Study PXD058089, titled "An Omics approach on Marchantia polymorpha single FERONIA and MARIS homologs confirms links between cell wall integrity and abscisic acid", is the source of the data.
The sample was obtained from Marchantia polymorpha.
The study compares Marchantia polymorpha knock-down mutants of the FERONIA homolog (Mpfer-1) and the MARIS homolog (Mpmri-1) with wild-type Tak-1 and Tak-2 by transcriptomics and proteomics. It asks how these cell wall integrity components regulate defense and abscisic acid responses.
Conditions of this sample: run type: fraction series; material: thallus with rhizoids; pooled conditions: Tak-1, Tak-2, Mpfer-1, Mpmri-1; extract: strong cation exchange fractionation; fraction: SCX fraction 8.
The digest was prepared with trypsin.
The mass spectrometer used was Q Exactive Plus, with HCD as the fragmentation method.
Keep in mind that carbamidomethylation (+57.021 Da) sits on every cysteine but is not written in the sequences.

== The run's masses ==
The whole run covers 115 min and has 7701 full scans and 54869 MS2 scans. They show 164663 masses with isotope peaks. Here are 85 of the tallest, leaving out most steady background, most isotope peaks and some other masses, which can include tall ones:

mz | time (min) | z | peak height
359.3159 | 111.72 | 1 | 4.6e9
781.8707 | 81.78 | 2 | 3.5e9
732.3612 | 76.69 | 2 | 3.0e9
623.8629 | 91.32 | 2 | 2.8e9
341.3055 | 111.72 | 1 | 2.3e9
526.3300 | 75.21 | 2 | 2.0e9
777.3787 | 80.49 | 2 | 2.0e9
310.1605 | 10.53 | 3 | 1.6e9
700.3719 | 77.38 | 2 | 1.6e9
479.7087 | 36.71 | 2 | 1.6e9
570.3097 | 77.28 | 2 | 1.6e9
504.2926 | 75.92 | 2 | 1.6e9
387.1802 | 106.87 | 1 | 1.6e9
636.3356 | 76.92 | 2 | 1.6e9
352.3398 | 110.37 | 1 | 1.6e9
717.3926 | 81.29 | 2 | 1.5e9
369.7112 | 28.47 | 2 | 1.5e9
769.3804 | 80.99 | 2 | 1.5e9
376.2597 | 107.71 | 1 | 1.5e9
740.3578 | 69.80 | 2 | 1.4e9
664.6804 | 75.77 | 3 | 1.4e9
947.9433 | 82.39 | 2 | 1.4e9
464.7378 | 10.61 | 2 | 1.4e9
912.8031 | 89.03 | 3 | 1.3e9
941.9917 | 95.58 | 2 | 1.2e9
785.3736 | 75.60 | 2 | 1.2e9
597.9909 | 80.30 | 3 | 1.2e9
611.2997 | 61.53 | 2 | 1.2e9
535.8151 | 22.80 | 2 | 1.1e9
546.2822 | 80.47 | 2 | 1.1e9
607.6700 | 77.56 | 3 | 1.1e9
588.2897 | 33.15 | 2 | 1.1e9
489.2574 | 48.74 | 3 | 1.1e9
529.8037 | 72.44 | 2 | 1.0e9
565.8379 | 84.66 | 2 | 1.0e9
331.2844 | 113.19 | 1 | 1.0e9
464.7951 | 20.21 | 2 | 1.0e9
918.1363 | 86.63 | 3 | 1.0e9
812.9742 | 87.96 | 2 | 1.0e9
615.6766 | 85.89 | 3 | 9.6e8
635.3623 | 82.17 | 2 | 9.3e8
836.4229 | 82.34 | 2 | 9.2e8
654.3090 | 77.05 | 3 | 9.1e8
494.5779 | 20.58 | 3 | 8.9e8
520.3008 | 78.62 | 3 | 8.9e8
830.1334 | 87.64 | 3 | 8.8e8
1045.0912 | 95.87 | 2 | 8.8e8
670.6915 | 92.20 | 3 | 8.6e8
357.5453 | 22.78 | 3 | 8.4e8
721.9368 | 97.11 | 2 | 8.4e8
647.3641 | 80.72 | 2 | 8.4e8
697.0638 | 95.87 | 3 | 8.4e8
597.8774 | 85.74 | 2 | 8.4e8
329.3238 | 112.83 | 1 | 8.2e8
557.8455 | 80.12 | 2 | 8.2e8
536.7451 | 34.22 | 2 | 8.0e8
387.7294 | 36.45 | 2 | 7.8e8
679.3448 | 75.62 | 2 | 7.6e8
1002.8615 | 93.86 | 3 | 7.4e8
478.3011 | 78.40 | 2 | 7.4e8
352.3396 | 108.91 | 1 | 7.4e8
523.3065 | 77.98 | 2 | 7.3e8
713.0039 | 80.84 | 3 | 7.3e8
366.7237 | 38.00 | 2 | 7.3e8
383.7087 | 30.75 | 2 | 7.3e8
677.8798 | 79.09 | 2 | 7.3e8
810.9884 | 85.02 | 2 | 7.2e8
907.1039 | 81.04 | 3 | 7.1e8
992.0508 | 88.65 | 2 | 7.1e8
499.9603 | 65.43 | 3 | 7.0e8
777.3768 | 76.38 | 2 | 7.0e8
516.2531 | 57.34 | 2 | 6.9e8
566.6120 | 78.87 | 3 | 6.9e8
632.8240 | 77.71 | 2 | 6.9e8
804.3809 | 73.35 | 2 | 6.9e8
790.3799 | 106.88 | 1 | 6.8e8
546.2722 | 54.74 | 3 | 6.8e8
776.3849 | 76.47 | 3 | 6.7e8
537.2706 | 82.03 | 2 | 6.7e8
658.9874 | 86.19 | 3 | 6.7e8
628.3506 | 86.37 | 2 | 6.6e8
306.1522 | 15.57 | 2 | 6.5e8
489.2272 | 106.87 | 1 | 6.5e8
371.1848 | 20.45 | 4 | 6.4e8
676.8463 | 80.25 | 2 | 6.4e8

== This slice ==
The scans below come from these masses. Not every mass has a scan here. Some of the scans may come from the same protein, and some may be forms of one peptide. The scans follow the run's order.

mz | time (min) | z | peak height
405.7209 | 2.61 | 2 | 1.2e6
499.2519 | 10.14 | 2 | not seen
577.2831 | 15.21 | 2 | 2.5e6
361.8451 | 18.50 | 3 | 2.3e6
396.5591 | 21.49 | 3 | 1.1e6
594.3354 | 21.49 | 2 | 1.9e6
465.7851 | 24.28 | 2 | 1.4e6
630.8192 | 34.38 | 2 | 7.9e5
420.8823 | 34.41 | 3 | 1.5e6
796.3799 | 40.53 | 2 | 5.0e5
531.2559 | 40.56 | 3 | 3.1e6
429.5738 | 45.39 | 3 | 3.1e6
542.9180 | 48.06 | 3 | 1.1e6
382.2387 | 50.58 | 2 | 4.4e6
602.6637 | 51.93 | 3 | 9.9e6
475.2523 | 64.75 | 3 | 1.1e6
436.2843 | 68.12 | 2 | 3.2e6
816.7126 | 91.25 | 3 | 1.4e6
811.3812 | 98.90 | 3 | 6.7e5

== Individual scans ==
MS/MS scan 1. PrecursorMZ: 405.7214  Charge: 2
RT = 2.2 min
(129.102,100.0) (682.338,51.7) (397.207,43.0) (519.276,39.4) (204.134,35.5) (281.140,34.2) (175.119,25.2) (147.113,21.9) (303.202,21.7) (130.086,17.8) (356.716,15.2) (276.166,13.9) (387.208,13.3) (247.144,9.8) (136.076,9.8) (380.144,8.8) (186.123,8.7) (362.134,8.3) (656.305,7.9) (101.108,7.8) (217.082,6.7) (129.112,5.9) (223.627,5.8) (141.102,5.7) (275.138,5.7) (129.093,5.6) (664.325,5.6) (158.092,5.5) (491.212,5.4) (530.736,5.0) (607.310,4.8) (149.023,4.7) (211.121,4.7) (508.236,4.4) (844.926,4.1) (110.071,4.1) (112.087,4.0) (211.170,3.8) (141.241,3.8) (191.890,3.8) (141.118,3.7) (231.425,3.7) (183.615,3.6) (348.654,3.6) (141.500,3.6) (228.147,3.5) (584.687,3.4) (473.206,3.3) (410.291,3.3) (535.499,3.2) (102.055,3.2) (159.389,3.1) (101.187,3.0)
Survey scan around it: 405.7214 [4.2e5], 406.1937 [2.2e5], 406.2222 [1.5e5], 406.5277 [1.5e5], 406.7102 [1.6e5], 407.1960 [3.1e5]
Sequences that fit:
1) KYSEVGK	99%
From: Uncharacterized protein (AXG93_1881s1240, A0A176W5B2)
Fragment assignments: 147.113 = y1, 204.134 = y2, 303.202 = y3, 519.276 = y5, 682.338 = y6, 508.236 = b4, 607.310 = b5, 664.325 = b6, 129.102 = y1-18, 130.086 = y1-17, 186.123 = y2-18, 275.138 = b2-17, 491.212 = b4-17, 101.108 = a1, 397.207 = prec-17^2, 217.082 = SE internal, 362.134 = YSE-18 internal, 380.144 = YSE internal, 102.055 = imm. E, 136.076 = imm. Y

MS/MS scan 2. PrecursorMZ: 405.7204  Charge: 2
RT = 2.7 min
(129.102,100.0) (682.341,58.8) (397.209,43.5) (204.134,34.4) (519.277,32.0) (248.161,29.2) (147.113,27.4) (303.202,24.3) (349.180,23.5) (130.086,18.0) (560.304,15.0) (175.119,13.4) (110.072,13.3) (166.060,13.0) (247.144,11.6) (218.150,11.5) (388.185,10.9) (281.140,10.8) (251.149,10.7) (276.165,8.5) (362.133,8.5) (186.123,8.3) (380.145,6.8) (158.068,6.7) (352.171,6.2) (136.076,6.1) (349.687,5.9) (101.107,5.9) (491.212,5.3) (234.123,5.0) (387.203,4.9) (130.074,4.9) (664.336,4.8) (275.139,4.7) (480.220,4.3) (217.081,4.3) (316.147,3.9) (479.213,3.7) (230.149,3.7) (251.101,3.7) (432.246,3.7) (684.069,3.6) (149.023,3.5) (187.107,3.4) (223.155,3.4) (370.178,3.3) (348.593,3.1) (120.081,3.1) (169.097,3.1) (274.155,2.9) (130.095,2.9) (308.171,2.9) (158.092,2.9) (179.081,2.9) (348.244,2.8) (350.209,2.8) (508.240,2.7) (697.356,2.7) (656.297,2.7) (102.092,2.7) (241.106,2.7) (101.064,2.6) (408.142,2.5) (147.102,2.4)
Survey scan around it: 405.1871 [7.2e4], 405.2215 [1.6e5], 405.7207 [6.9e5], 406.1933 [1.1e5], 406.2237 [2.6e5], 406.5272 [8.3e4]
Same precursor as scan 1. The peaks in common include scan 1's b4, b6, y1, y2, y3, y5 and y6.
Sequences that fit:
1) KYSEVGK	99%
From: Uncharacterized protein (AXG93_1881s1240, A0A176W5B2)
Fragment assignments: 147.113 = y1, 204.134 = y2, 303.202 = y3, 432.246 = y4, 519.277 = y5, 682.341 = y6, 508.240 = b4, 664.336 = b6, 129.102 = y1-18, 130.086 = y1-17, 186.123 = y2-18, 187.107 = y2-17, 274.155 = b2-18, 275.139 = b2-17, 491.212 = b4-17, 101.107 = a1, 397.209 = prec-17^2, 217.081 = SE internal, 251.101 = YS internal, 362.133 = YSE-18 internal, 380.145 = YSE internal, 479.213 = YSEV internal, 136.076 = imm. Y

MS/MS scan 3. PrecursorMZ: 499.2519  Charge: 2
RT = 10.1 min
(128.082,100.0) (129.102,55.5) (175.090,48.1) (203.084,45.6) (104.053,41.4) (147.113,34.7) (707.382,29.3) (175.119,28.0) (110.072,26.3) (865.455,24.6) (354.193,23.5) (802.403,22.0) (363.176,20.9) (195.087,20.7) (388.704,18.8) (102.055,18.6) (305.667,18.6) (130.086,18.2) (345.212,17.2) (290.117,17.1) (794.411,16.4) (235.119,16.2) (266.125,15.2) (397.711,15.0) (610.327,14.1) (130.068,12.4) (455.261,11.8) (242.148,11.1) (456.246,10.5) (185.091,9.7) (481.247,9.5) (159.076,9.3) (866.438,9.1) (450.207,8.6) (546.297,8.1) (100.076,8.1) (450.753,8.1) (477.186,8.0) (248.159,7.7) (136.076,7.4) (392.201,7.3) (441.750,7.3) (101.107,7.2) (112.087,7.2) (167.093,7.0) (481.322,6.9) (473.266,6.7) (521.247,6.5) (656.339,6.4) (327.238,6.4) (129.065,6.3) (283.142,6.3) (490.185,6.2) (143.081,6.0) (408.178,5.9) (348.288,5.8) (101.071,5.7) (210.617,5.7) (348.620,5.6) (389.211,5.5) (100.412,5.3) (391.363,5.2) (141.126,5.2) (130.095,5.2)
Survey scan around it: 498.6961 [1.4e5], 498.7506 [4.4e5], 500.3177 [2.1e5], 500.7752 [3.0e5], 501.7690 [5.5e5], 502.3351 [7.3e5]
Sequences that fit:
1) MASPHQPTK via the M+1 peak	99%
From: Uncharacterized protein (AXG93_1881s1240, A0A176W5B2)
Fragment assignments: 147.113 = y1, 248.159 = y2, 345.212 = y3, 473.266 = y4, 610.327 = y5, 305.667 = y5^2, 707.382 = y6, 354.193 = y6^2, 794.411 = y7, 397.711 = y7^2, 865.455 = y8, 203.084 = b2, 290.117 = b3, 129.102 = y1-18, 130.086 = y1-17, 455.261 = y4-18, 456.246 = y4-17, 388.704 = y7-18^2, 175.090 = a2, 159.076 = AS internal, 185.091 = SP internal, 235.119 = PH internal, 266.125 = HQ internal, 363.176 = PHQ internal, 450.207 = SPHQ internal, 101.071 = imm. Q, 101.107 = imm. K, 104.053 = imm. M, 110.072 = imm. H

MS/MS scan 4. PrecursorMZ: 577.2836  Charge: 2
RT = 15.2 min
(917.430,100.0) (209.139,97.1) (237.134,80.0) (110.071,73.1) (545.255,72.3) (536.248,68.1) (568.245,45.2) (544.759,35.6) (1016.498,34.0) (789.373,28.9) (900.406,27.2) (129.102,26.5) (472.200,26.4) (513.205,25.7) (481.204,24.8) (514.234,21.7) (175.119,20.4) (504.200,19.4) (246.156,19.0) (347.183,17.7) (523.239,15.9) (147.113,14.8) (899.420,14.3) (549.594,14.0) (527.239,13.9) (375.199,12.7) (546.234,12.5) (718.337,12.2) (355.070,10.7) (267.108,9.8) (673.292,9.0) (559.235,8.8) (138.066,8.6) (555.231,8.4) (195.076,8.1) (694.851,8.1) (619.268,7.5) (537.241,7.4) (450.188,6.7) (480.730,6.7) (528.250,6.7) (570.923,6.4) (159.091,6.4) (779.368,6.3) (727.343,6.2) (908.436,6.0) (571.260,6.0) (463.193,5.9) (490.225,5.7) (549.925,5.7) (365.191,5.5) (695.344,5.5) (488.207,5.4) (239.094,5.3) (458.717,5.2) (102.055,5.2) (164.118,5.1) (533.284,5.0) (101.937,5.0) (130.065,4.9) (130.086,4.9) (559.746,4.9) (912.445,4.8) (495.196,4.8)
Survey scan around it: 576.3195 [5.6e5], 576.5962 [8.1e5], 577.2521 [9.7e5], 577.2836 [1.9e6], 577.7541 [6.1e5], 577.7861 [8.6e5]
Sequences that fit:
1) HVQAVEDEAR	99%
From: Uncharacterized protein (AXG93_1881s1240, A0A176W5B2)
Fragment assignments: 175.119 = y1, 246.156 = y2, 375.199 = y3, 490.225 = y4, 619.268 = y5, 718.337 = y6, 789.373 = y7, 917.430 = y8, 1016.498 = y9, 237.134 = b2, 365.191 = b3, 779.368 = b7, 899.420 = y8-18, 900.406 = y8-17, 347.183 = b3-18, 209.139 = a2, 102.055 = imm. E, 110.071 = imm. H

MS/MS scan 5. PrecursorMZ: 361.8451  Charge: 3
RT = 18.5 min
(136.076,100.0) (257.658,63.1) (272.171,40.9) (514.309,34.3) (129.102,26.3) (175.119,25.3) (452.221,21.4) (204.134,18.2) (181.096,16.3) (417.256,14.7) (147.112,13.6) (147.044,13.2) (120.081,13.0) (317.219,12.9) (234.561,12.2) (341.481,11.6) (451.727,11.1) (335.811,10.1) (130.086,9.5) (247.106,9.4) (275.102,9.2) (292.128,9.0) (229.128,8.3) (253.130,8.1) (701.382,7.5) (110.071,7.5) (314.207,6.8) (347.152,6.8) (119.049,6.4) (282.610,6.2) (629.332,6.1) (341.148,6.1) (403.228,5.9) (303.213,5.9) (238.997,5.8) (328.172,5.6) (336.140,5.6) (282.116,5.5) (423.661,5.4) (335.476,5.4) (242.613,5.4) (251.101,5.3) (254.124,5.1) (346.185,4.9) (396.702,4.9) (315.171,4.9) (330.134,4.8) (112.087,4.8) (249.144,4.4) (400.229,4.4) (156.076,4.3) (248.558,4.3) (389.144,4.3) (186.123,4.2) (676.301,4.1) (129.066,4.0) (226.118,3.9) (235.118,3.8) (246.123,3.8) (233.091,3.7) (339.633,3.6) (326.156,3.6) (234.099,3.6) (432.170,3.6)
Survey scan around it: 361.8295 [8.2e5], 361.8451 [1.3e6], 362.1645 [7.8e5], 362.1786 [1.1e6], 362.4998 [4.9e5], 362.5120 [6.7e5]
Sequences that fit:
1) YQYDPNKR	99%
From: Uncharacterized protein (AXG93_1881s1240, A0A176W5B2)
Fragment assignments: 175.119 = y1, 303.213 = y2, 417.256 = y3, 514.309 = y4, 257.658 = y4^2, 629.332 = y5, 315.171 = y5^2, 396.702 = y6^2, 292.128 = b2, 400.229 = y3-17, 249.144 = y4-17^2, 451.727 = y7-18^2, 452.221 = y7-17^2, 275.102 = b2-17, 112.087 = imm. R-17, 136.076 = imm. Y

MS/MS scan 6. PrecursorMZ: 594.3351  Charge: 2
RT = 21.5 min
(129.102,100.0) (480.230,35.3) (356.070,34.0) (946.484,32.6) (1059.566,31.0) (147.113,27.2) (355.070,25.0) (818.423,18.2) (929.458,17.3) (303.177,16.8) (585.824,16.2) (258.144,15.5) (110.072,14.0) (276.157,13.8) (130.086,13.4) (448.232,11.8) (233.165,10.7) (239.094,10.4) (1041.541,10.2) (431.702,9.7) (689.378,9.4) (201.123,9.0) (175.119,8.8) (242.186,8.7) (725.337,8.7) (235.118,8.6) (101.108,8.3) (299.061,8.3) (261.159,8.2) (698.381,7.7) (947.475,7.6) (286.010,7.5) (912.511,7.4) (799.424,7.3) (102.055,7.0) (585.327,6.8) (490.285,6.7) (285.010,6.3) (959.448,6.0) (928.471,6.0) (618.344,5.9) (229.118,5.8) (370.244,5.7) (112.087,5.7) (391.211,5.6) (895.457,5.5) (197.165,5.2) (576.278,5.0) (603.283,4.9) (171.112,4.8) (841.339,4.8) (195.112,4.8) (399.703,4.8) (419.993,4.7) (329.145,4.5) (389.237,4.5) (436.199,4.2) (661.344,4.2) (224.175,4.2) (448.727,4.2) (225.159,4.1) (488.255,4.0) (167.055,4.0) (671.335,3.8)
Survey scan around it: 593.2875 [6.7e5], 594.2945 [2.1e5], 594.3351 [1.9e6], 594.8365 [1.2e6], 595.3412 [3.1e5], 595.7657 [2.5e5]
Sequences that fit:
1) KLQEAQTLEK	99%
From: Uncharacterized protein (AXG93_1881s1240, A0A176W5B2)
Fragment assignments: 147.113 = y1, 276.157 = y2, 389.237 = y3, 490.285 = y4, 618.344 = y5, 689.378 = y6, 818.423 = y7, 946.484 = y8, 1059.566 = y9, 242.186 = b2, 370.244 = b3, 698.381 = b6, 799.424 = b7, 912.511 = b8, 129.102 = y1-18, 130.086 = y1-17, 258.144 = y2-18, 928.471 = y8-18, 929.458 = y8-17, 224.175 = b2-18, 225.159 = b2-17, 391.211 = b7-18^2, 101.108 = a1, 585.327 = prec-18^2, 585.824 = prec-17^2, 329.145 = QEA internal, 102.055 = imm. E

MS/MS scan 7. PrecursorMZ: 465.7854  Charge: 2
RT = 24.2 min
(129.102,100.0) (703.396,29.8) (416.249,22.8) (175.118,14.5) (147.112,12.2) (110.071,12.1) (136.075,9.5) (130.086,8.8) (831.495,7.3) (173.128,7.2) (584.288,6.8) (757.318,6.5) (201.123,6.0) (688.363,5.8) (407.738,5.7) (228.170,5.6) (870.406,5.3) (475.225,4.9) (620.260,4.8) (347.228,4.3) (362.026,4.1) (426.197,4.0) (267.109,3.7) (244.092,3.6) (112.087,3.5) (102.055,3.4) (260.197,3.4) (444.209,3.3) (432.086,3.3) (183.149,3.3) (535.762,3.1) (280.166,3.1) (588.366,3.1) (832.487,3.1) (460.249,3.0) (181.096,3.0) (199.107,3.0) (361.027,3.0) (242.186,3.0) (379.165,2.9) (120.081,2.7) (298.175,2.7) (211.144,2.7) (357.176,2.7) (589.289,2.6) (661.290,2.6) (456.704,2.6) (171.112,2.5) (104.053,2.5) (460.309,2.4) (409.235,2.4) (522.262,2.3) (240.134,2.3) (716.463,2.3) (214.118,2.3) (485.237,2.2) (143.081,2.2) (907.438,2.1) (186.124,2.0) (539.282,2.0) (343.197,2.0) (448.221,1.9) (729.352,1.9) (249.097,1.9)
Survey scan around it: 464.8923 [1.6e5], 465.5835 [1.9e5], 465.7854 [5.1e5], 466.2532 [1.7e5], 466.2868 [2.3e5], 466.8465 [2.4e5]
Sequences that fit:
1) VKDQLSIK	99%
From: Uncharacterized protein (AXG93_1881s1240, A0A176W5B2)
Fragment assignments: 147.112 = y1, 260.197 = y2, 347.228 = y3, 460.309 = y4, 588.366 = y5, 703.396 = y6, 831.495 = y7, 416.249 = y7^2, 228.170 = b2, 343.197 = b3, 129.102 = y1-18, 130.086 = y1-17, 242.186 = y2-18, 407.738 = y7-17^2, 211.144 = b2-17, 357.176 = DQL internal, 444.209 = DQLS internal

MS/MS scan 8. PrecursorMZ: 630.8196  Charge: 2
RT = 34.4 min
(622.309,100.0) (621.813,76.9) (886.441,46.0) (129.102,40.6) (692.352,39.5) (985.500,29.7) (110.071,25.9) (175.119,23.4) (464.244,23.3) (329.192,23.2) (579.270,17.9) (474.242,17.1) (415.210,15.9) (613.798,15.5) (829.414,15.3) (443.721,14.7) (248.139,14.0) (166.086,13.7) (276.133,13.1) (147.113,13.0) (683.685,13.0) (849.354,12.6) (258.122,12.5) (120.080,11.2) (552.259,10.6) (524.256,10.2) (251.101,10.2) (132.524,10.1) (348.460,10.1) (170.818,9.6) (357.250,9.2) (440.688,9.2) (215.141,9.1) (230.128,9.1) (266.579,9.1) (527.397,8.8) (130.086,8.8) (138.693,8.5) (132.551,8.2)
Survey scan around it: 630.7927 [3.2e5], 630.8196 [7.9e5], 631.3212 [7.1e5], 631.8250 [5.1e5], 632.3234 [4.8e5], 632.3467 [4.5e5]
Sequences that fit:
1) QFVGHIDSTTR	99%
From: Uncharacterized protein (AXG93_1881s1240, A0A176W5B2)
Fragment assignments: 175.119 = y1, 464.244 = y4, 579.270 = y5, 692.352 = y6, 829.414 = y7, 415.210 = y7^2, 886.441 = y8, 443.721 = y8^2, 985.500 = y9, 276.133 = b2, 258.122 = b2-18, 552.259 = b5-17, 248.139 = a2, 621.813 = prec-18^2, 622.309 = prec-17^2, 110.071 = imm. H, 120.080 = imm. F

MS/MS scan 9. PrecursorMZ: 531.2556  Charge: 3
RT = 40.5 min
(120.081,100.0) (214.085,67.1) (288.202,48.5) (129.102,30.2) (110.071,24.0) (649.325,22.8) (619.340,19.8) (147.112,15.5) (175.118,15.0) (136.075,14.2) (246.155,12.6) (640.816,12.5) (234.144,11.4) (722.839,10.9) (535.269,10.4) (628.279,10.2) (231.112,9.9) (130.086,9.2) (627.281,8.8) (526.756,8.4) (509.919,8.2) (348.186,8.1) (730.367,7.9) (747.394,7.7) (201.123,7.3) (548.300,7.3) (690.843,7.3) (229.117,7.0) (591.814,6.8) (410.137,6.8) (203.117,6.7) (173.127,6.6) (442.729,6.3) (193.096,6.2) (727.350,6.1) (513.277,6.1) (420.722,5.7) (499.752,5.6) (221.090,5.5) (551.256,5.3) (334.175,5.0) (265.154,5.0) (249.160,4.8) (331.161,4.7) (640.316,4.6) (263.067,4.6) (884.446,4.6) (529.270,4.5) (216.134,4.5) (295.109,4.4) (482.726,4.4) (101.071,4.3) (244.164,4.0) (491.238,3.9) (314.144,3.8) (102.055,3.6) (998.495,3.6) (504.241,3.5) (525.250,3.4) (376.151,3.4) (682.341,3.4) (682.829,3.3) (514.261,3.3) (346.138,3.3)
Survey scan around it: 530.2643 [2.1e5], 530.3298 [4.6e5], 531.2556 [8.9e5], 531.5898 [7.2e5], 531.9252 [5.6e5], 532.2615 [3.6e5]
Sequences that fit:
1) FM[Oxidation]DLANHQASLNSK	99%
From: Uncharacterized protein (AXG93_1881s1240, A0A176W5B2)
Fragment assignments: 147.112 = y1, 234.144 = y2, 348.186 = y3, 548.300 = y5, 619.340 = y6, 747.394 = y7, 884.446 = y8, 442.729 = y8^2, 998.495 = y9, 499.752 = y9^2, 535.269 = y10^2, 591.814 = y11^2, 649.325 = y12^2, 722.839 = y13^2, 295.109 = b2, 410.137 = b3, 129.102 = y1-18, 130.086 = y1-17, 216.134 = y2-18, 331.161 = y3-17, 730.367 = y7-17, 491.238 = y9-17^2, 526.756 = y10-17^2, 640.316 = y12-18^2, 640.816 = y12-17^2, 690.843 = y13-64^2, 231.112 = b2-64, 346.138 = b3-64, 509.919 = prec-64^3, 525.250 = prec-18^3, 173.127 = SL-28 internal, 201.123 = SL internal, 229.117 = DL internal, 263.067 = M[Oxidation]D internal, 376.151 = M[Oxidation]DL internal, 101.071 = imm. Q, 110.071 = imm. H, 120.081 = imm. F

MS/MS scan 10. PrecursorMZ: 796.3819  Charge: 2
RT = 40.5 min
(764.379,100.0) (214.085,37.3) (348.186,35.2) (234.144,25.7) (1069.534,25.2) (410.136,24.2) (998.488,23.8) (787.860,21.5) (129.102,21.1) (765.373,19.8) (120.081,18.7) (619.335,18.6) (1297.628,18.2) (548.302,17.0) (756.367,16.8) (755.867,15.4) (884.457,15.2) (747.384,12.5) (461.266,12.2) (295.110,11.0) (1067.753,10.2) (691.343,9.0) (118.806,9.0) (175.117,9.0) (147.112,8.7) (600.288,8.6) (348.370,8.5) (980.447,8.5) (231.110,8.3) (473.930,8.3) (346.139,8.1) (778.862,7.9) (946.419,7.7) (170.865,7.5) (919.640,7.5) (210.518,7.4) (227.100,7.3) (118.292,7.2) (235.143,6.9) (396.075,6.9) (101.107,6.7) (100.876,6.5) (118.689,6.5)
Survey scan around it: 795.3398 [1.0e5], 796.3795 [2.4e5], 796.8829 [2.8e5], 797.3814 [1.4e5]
The same neutral mass as scan 9, in a different charge state and at about the same time. Recurring here: scan 9's b3, y1, y2, y3, y5, y6, y8 and y9.
Sequences that fit:
1) FM[Oxidation]DLANHQASLNSK	99%
From: Uncharacterized protein (AXG93_1881s1240, A0A176W5B2)
Fragment assignments: 147.112 = y1, 234.144 = y2, 348.186 = y3, 461.266 = y4, 548.302 = y5, 619.335 = y6, 884.457 = y8, 998.488 = y9, 1069.534 = y10, 295.110 = b2, 410.136 = b3, 129.102 = y1-18, 231.110 = b2-64, 346.139 = b3-64, 764.379 = prec-64^2, 787.860 = prec-17^2, 101.107 = imm. K, 120.081 = imm. F

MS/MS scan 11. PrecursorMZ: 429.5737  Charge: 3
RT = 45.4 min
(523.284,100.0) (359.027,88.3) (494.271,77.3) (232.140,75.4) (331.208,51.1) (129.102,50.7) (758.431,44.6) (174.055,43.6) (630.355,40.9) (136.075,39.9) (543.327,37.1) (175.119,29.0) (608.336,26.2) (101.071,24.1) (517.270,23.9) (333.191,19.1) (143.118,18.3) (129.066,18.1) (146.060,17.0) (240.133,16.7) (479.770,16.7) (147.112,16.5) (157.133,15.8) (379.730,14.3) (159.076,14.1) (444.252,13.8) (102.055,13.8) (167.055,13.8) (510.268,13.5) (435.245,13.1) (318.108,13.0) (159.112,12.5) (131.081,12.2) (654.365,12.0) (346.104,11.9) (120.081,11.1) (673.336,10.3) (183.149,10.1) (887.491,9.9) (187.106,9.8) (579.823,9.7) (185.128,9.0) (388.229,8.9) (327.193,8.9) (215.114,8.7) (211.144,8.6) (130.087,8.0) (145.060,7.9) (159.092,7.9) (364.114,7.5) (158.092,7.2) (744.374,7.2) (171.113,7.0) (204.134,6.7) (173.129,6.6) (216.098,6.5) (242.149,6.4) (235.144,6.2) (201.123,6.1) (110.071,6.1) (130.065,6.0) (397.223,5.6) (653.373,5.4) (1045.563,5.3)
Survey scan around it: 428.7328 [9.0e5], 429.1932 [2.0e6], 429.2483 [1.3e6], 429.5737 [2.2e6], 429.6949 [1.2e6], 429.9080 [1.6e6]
Sequences that fit:
1) AGISAEKLENVR	99%
From: Uncharacterized protein (AXG93_1881s1240, A0A176W5B2)
Fragment assignments: 175.119 = y1, 388.229 = y3, 517.270 = y4, 630.355 = y5, 379.730 = y6^2, 887.491 = y7, 444.252 = y7^2, 479.770 = y8^2, 1045.563 = y9, 523.284 = y9^2, 579.823 = y10^2, 608.336 = y11^2, 129.066 = b2, 242.149 = b3, 158.092 = y1-17, 435.245 = y7-18^2, 101.071 = a2, 102.055 = imm. E

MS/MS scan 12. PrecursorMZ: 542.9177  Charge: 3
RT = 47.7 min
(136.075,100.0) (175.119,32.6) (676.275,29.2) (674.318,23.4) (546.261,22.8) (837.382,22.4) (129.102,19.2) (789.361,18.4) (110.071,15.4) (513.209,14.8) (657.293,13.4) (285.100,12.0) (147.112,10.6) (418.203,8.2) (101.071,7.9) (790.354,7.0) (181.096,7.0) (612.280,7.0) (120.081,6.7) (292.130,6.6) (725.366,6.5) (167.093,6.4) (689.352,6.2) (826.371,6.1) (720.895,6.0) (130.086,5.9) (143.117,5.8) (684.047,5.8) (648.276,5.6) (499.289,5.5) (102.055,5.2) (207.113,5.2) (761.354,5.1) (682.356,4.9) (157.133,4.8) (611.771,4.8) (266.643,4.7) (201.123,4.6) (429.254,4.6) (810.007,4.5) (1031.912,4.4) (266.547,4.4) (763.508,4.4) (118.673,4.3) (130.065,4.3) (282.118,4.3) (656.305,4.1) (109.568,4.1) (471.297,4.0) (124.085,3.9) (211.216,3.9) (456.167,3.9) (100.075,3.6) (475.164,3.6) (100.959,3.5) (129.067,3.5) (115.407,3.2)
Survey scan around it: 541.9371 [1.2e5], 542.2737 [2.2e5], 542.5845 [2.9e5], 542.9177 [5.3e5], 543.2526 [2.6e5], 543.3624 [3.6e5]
Sequences that fit:
1) HM[Oxidation]LDYIYQQQDR via the M+1 peak	85%
2) H[Oxidation]MLDYIYQQQDR via the M+1 peak	10%
The peaks do not settle the modification site.
From: Uncharacterized protein (AXG93_1881s1240, A0A176W5B2)
Fragment assignments for the leading candidate: 175.119 = y1, 418.203 = y3, 546.261 = y4, 674.318 = y5, 837.382 = y6, 285.100 = b2, 513.209 = b4, 676.275 = b5, 789.361 = b6, 656.305 = y5-18, 657.293 = y5-17, 648.276 = a5, 292.130 = YQ internal, 101.071 = imm. Q, 110.071 = imm. H, 136.075 = imm. Y

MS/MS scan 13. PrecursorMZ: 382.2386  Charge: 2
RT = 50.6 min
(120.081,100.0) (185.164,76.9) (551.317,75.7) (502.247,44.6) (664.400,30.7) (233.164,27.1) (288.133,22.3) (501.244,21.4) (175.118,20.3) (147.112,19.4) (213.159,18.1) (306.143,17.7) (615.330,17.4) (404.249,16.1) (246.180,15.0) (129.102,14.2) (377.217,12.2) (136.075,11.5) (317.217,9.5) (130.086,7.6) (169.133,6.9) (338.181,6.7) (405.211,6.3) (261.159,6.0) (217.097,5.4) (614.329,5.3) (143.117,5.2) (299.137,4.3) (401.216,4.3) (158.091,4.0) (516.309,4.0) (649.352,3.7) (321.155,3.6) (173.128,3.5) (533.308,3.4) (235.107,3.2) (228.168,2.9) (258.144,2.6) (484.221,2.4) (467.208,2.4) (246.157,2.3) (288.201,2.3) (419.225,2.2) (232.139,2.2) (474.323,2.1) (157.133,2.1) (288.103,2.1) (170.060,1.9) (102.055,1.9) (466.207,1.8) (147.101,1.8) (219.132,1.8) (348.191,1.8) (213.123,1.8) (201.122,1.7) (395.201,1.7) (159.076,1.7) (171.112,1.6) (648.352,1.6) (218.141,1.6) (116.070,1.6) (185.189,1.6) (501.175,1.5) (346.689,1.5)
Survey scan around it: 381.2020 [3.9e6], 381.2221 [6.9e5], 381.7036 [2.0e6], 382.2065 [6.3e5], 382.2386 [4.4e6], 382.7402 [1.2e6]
Sequences that fit:
1) VLFSAVK	98%
From: Uncharacterized protein (AXG93_1881s1240, A0A176W5B2)
Fragment assignments: 147.112 = y1, 246.180 = y2, 317.217 = y3, 404.249 = y4, 551.317 = y5, 664.400 = y6, 213.159 = b2, 129.102 = y1-18, 130.086 = y1-17, 228.168 = y2-18, 533.308 = y5-18, 185.164 = a2, 143.117 = AV-28 internal, 159.076 = SA internal, 171.112 = AV internal, 217.097 = FS-18 internal, 233.164 = LF-28 internal, 235.107 = FS internal, 258.144 = SAV internal, 261.159 = LF internal, 288.133 = FSA-18 internal, 306.143 = FSA internal, 348.191 = LFS internal, 405.211 = FSAV internal, 419.225 = LFSA internal, 120.081 = imm. F

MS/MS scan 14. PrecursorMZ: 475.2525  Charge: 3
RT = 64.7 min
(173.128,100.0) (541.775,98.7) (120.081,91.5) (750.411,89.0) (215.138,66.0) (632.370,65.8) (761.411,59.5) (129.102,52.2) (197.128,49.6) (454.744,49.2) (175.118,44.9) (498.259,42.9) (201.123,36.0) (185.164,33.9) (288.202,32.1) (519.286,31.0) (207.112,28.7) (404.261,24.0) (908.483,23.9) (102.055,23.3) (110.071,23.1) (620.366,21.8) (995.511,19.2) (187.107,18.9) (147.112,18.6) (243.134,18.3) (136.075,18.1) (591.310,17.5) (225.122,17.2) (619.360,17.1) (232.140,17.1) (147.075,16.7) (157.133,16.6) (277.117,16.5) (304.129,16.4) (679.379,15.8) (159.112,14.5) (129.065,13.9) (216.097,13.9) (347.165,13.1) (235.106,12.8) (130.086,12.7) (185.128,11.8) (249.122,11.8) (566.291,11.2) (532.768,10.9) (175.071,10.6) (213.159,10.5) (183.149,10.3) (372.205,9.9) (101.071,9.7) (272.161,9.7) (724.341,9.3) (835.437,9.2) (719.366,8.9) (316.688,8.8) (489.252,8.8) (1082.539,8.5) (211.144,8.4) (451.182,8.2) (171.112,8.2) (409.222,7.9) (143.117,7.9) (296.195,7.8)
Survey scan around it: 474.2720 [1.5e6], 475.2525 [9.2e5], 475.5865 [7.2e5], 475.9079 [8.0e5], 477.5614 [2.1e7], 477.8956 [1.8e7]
Sequences that fit:
1) ELVSSFELDTKR	99%
From: Uncharacterized protein (AXG93_1881s1240, A0A176W5B2)
Fragment assignments: 175.118 = y1, 404.261 = y3, 519.286 = y4, 632.370 = y5, 316.688 = y5^2, 761.411 = y6, 908.483 = y7, 454.744 = y7^2, 995.511 = y8, 498.259 = y8^2, 1082.539 = y9, 541.775 = y9^2, 591.310 = y10^2, 243.134 = b2, 372.205 = y6-18^2, 489.252 = y8-18^2, 532.768 = y9-18^2, 225.122 = b2-18, 102.055 = a1, 215.138 = a2, 147.075 = SS-28 internal, 159.112 = VS-28 internal, 175.071 = SS internal, 185.164 = LV-28 internal, 187.107 = VS internal, 207.112 = SF-28 internal, 213.159 = LV internal, 235.106 = SF internal, 249.122 = FE-28 internal, 277.117 = FE internal, 451.182 = SSFE internal, 120.081 = imm. F

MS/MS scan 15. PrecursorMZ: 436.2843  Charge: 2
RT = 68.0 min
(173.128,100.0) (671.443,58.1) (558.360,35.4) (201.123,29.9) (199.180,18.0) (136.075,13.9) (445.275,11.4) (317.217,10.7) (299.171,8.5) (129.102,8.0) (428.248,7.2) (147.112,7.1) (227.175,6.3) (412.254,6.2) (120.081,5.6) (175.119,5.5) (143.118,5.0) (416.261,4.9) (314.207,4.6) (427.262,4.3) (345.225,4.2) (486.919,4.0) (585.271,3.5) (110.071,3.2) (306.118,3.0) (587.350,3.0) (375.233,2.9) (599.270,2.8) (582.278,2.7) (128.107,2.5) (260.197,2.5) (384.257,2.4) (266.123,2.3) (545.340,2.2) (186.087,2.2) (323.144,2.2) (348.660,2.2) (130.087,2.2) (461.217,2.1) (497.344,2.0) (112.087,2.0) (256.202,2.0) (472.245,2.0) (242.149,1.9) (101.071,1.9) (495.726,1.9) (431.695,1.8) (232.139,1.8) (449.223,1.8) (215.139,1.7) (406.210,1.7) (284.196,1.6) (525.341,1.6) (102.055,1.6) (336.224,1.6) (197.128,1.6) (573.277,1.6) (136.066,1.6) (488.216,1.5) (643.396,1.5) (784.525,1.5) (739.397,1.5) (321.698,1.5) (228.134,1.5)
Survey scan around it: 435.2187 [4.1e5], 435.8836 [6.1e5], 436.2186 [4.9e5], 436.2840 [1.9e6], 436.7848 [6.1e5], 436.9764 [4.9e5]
Sequences that fit:
1) SLILQGLK	99%
From: Uncharacterized protein (AXG93_1881s1240, A0A176W5B2)
Fragment assignments: 147.112 = y1, 260.197 = y2, 317.217 = y3, 445.275 = y4, 558.360 = y5, 671.443 = y6, 336.224 = y6^2, 784.525 = y7, 201.123 = b2, 314.207 = b3, 129.102 = y1-18, 130.087 = y1-17, 427.262 = y4-18, 428.248 = y4-17, 384.257 = y7-17^2, 173.128 = a2, 186.087 = QG internal, 199.180 = LI-28 internal, 227.175 = LI internal, 242.149 = LQ internal, 299.171 = LQG internal, 412.254 = ILQG internal, 101.071 = imm. Q

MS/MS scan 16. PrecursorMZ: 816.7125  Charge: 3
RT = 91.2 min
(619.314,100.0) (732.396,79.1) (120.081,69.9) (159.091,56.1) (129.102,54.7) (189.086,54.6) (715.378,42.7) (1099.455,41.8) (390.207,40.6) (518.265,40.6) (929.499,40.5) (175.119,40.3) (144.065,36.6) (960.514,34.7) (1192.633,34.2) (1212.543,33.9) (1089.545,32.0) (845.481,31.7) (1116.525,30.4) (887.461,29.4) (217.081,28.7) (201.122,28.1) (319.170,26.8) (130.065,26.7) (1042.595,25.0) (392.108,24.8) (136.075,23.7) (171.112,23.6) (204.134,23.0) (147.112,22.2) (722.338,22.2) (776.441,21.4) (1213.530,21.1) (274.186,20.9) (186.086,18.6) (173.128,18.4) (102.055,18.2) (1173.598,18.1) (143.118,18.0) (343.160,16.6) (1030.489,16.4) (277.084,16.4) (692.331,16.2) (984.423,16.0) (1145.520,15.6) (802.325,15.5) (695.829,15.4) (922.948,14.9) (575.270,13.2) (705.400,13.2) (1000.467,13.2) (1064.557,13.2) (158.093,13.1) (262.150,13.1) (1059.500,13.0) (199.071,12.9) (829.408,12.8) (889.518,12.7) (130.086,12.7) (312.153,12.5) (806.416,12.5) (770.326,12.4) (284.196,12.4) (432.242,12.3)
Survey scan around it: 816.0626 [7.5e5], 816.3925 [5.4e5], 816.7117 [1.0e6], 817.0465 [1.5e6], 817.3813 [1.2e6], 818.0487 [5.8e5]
Sequences that fit:
1) KTTDEFFDDIM[Oxidation]EDLLTQAGSR	99%
From: Uncharacterized protein (AXG93_1881s1240, A0A176W5B2)
Fragment assignments: 175.119 = y1, 262.150 = y2, 319.170 = y3, 390.207 = y4, 518.265 = y5, 619.314 = y6, 732.396 = y7, 845.481 = y8, 960.514 = y9, 1089.545 = y10, 575.270 = b5, 722.338 = b6, 984.423 = b8, 1099.455 = b9, 1212.543 = b10, 802.325 = b13^2, 158.093 = y1-17, 715.378 = y7-17, 189.086 = TD-28 internal, 199.071 = TD-18 internal, 217.081 = TD internal, 277.084 = M[Oxidation]E internal, 392.108 = M[Oxidation]ED internal, 102.055 = imm. E, 120.081 = imm. F

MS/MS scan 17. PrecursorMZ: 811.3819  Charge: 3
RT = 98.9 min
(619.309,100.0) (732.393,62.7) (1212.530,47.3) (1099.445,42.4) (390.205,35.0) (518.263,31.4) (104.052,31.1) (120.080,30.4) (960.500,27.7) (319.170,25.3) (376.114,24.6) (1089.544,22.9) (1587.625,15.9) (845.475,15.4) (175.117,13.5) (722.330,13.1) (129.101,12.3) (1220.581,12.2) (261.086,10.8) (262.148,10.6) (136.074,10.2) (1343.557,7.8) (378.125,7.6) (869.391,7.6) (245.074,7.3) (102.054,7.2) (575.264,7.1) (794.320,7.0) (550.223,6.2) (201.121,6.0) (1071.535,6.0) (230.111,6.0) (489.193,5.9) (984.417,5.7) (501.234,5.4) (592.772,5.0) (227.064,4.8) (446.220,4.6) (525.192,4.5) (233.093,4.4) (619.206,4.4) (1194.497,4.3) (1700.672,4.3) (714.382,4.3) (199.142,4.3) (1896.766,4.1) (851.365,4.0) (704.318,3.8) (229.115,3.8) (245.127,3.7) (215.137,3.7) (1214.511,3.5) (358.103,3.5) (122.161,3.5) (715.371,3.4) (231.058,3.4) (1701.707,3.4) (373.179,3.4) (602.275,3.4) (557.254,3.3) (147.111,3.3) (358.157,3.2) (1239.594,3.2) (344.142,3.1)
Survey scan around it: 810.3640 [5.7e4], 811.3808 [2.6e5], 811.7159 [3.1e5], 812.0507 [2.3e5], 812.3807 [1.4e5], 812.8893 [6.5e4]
Compared with scan 16, the neutral mass is about 15.99 Da lighter. The peaks in common include scan 16's y3, y4, y5, y6, y7, y8, y9 and y10. Shifted by that mass, divided by the ion's charge: that scan's b13^2 to 794.320.
Sequences that fit:
1) KTTDEFFDDIMEDLLTQAGSR	99%
From: Uncharacterized protein (AXG93_1881s1240, A0A176W5B2)
Fragment assignments: 175.117 = y1, 262.148 = y2, 319.170 = y3, 390.205 = y4, 518.263 = y5, 619.309 = y6, 732.393 = y7, 845.475 = y8, 960.500 = y9, 1089.544 = y10, 1220.581 = y11, 446.220 = b4, 575.264 = b5, 722.330 = b6, 869.391 = b7, 984.417 = b8, 1099.445 = b9, 550.223 = b9^2, 1212.530 = b10, 1343.557 = b11, 1587.625 = b13, 794.320 = b13^2, 373.179 = y4-17, 501.234 = y5-17, 714.382 = y7-18, 715.371 = y7-17, 1071.535 = y10-18, 557.254 = b5-18, 704.318 = b6-18, 201.121 = DI-28 internal, 215.137 = LT internal, 227.064 = DE-18 internal, 229.115 = DI internal, 230.111 = TQ internal, 231.058 = DD internal, 233.093 = ME-28 internal, 245.074 = DE internal, 245.127 = IM internal, 261.086 = ME internal, 344.142 = DDI internal, 358.103 = MED-18 internal, 358.157 = EDL internal, 376.114 = MED internal, 378.125 = FDD internal, 489.193 = DIME internal, 525.192 = FFDD internal, 102.054 = imm. E, 104.052 = imm. M, 120.080 = imm. F

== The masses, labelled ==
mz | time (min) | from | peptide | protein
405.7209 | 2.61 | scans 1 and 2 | KYSEVGK | Uncharacterized protein (A0A176W5B2)
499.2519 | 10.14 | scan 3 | MASPHQPTK via the M+1 peak | Uncharacterized protein (A0A176W5B2)
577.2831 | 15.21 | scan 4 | HVQAVEDEAR | Uncharacterized protein (A0A176W5B2)
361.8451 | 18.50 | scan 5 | YQYDPNKR | Uncharacterized protein (A0A176W5B2)
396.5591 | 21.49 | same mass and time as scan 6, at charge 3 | KLQEAQTLEK | Uncharacterized protein (A0A176W5B2)
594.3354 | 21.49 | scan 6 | KLQEAQTLEK | Uncharacterized protein (A0A176W5B2)
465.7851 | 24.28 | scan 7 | VKDQLSIK | Uncharacterized protein (A0A176W5B2)
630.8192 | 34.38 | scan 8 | QFVGHIDSTTR | Uncharacterized protein (A0A176W5B2)
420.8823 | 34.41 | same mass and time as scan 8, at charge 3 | QFVGHIDSTTR | Uncharacterized protein (A0A176W5B2)
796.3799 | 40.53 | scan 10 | FM[Oxidation]DLANHQASLNSK | Uncharacterized protein (A0A176W5B2)
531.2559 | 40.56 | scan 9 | FM[Oxidation]DLANHQASLNSK | Uncharacterized protein (A0A176W5B2)
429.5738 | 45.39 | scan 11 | AGISAEKLENVR | Uncharacterized protein (A0A176W5B2)
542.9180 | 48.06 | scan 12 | HM[Oxidation]LDYIYQQQDR via the M+1 peak (site uncertain) | Uncharacterized protein (A0A176W5B2)
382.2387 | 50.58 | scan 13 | VLFSAVK | Uncharacterized protein (A0A176W5B2)
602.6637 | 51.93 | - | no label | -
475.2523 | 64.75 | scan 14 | ELVSSFELDTKR | Uncharacterized protein (A0A176W5B2)
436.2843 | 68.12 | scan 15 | SLILQGLK | Uncharacterized protein (A0A176W5B2)
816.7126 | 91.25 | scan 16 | KTTDEFFDDIM[Oxidation]EDLLTQAGSR | Uncharacterized protein (A0A176W5B2)
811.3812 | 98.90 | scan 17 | KTTDEFFDDIMEDLLTQAGSR | Uncharacterized protein (A0A176W5B2)

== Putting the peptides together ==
- Scans 1, 2, 3, 4, 5, 6, 7, 8, 9, 10, 11, 12, 13, 14, 15, 16 and 17: 14 peptides of Uncharacterized protein (AXG93_1881s1240, A0A176W5B2). These scans cover residues 43-51, 65-72, 467-476, 537-548, 652-662, 687-698, 1099-1112, 1144-1151, 1169-1189, 1209-1215, 1339-1350, 1423-1429, 1838-1847 and 1853-1860 of its 1871 residues.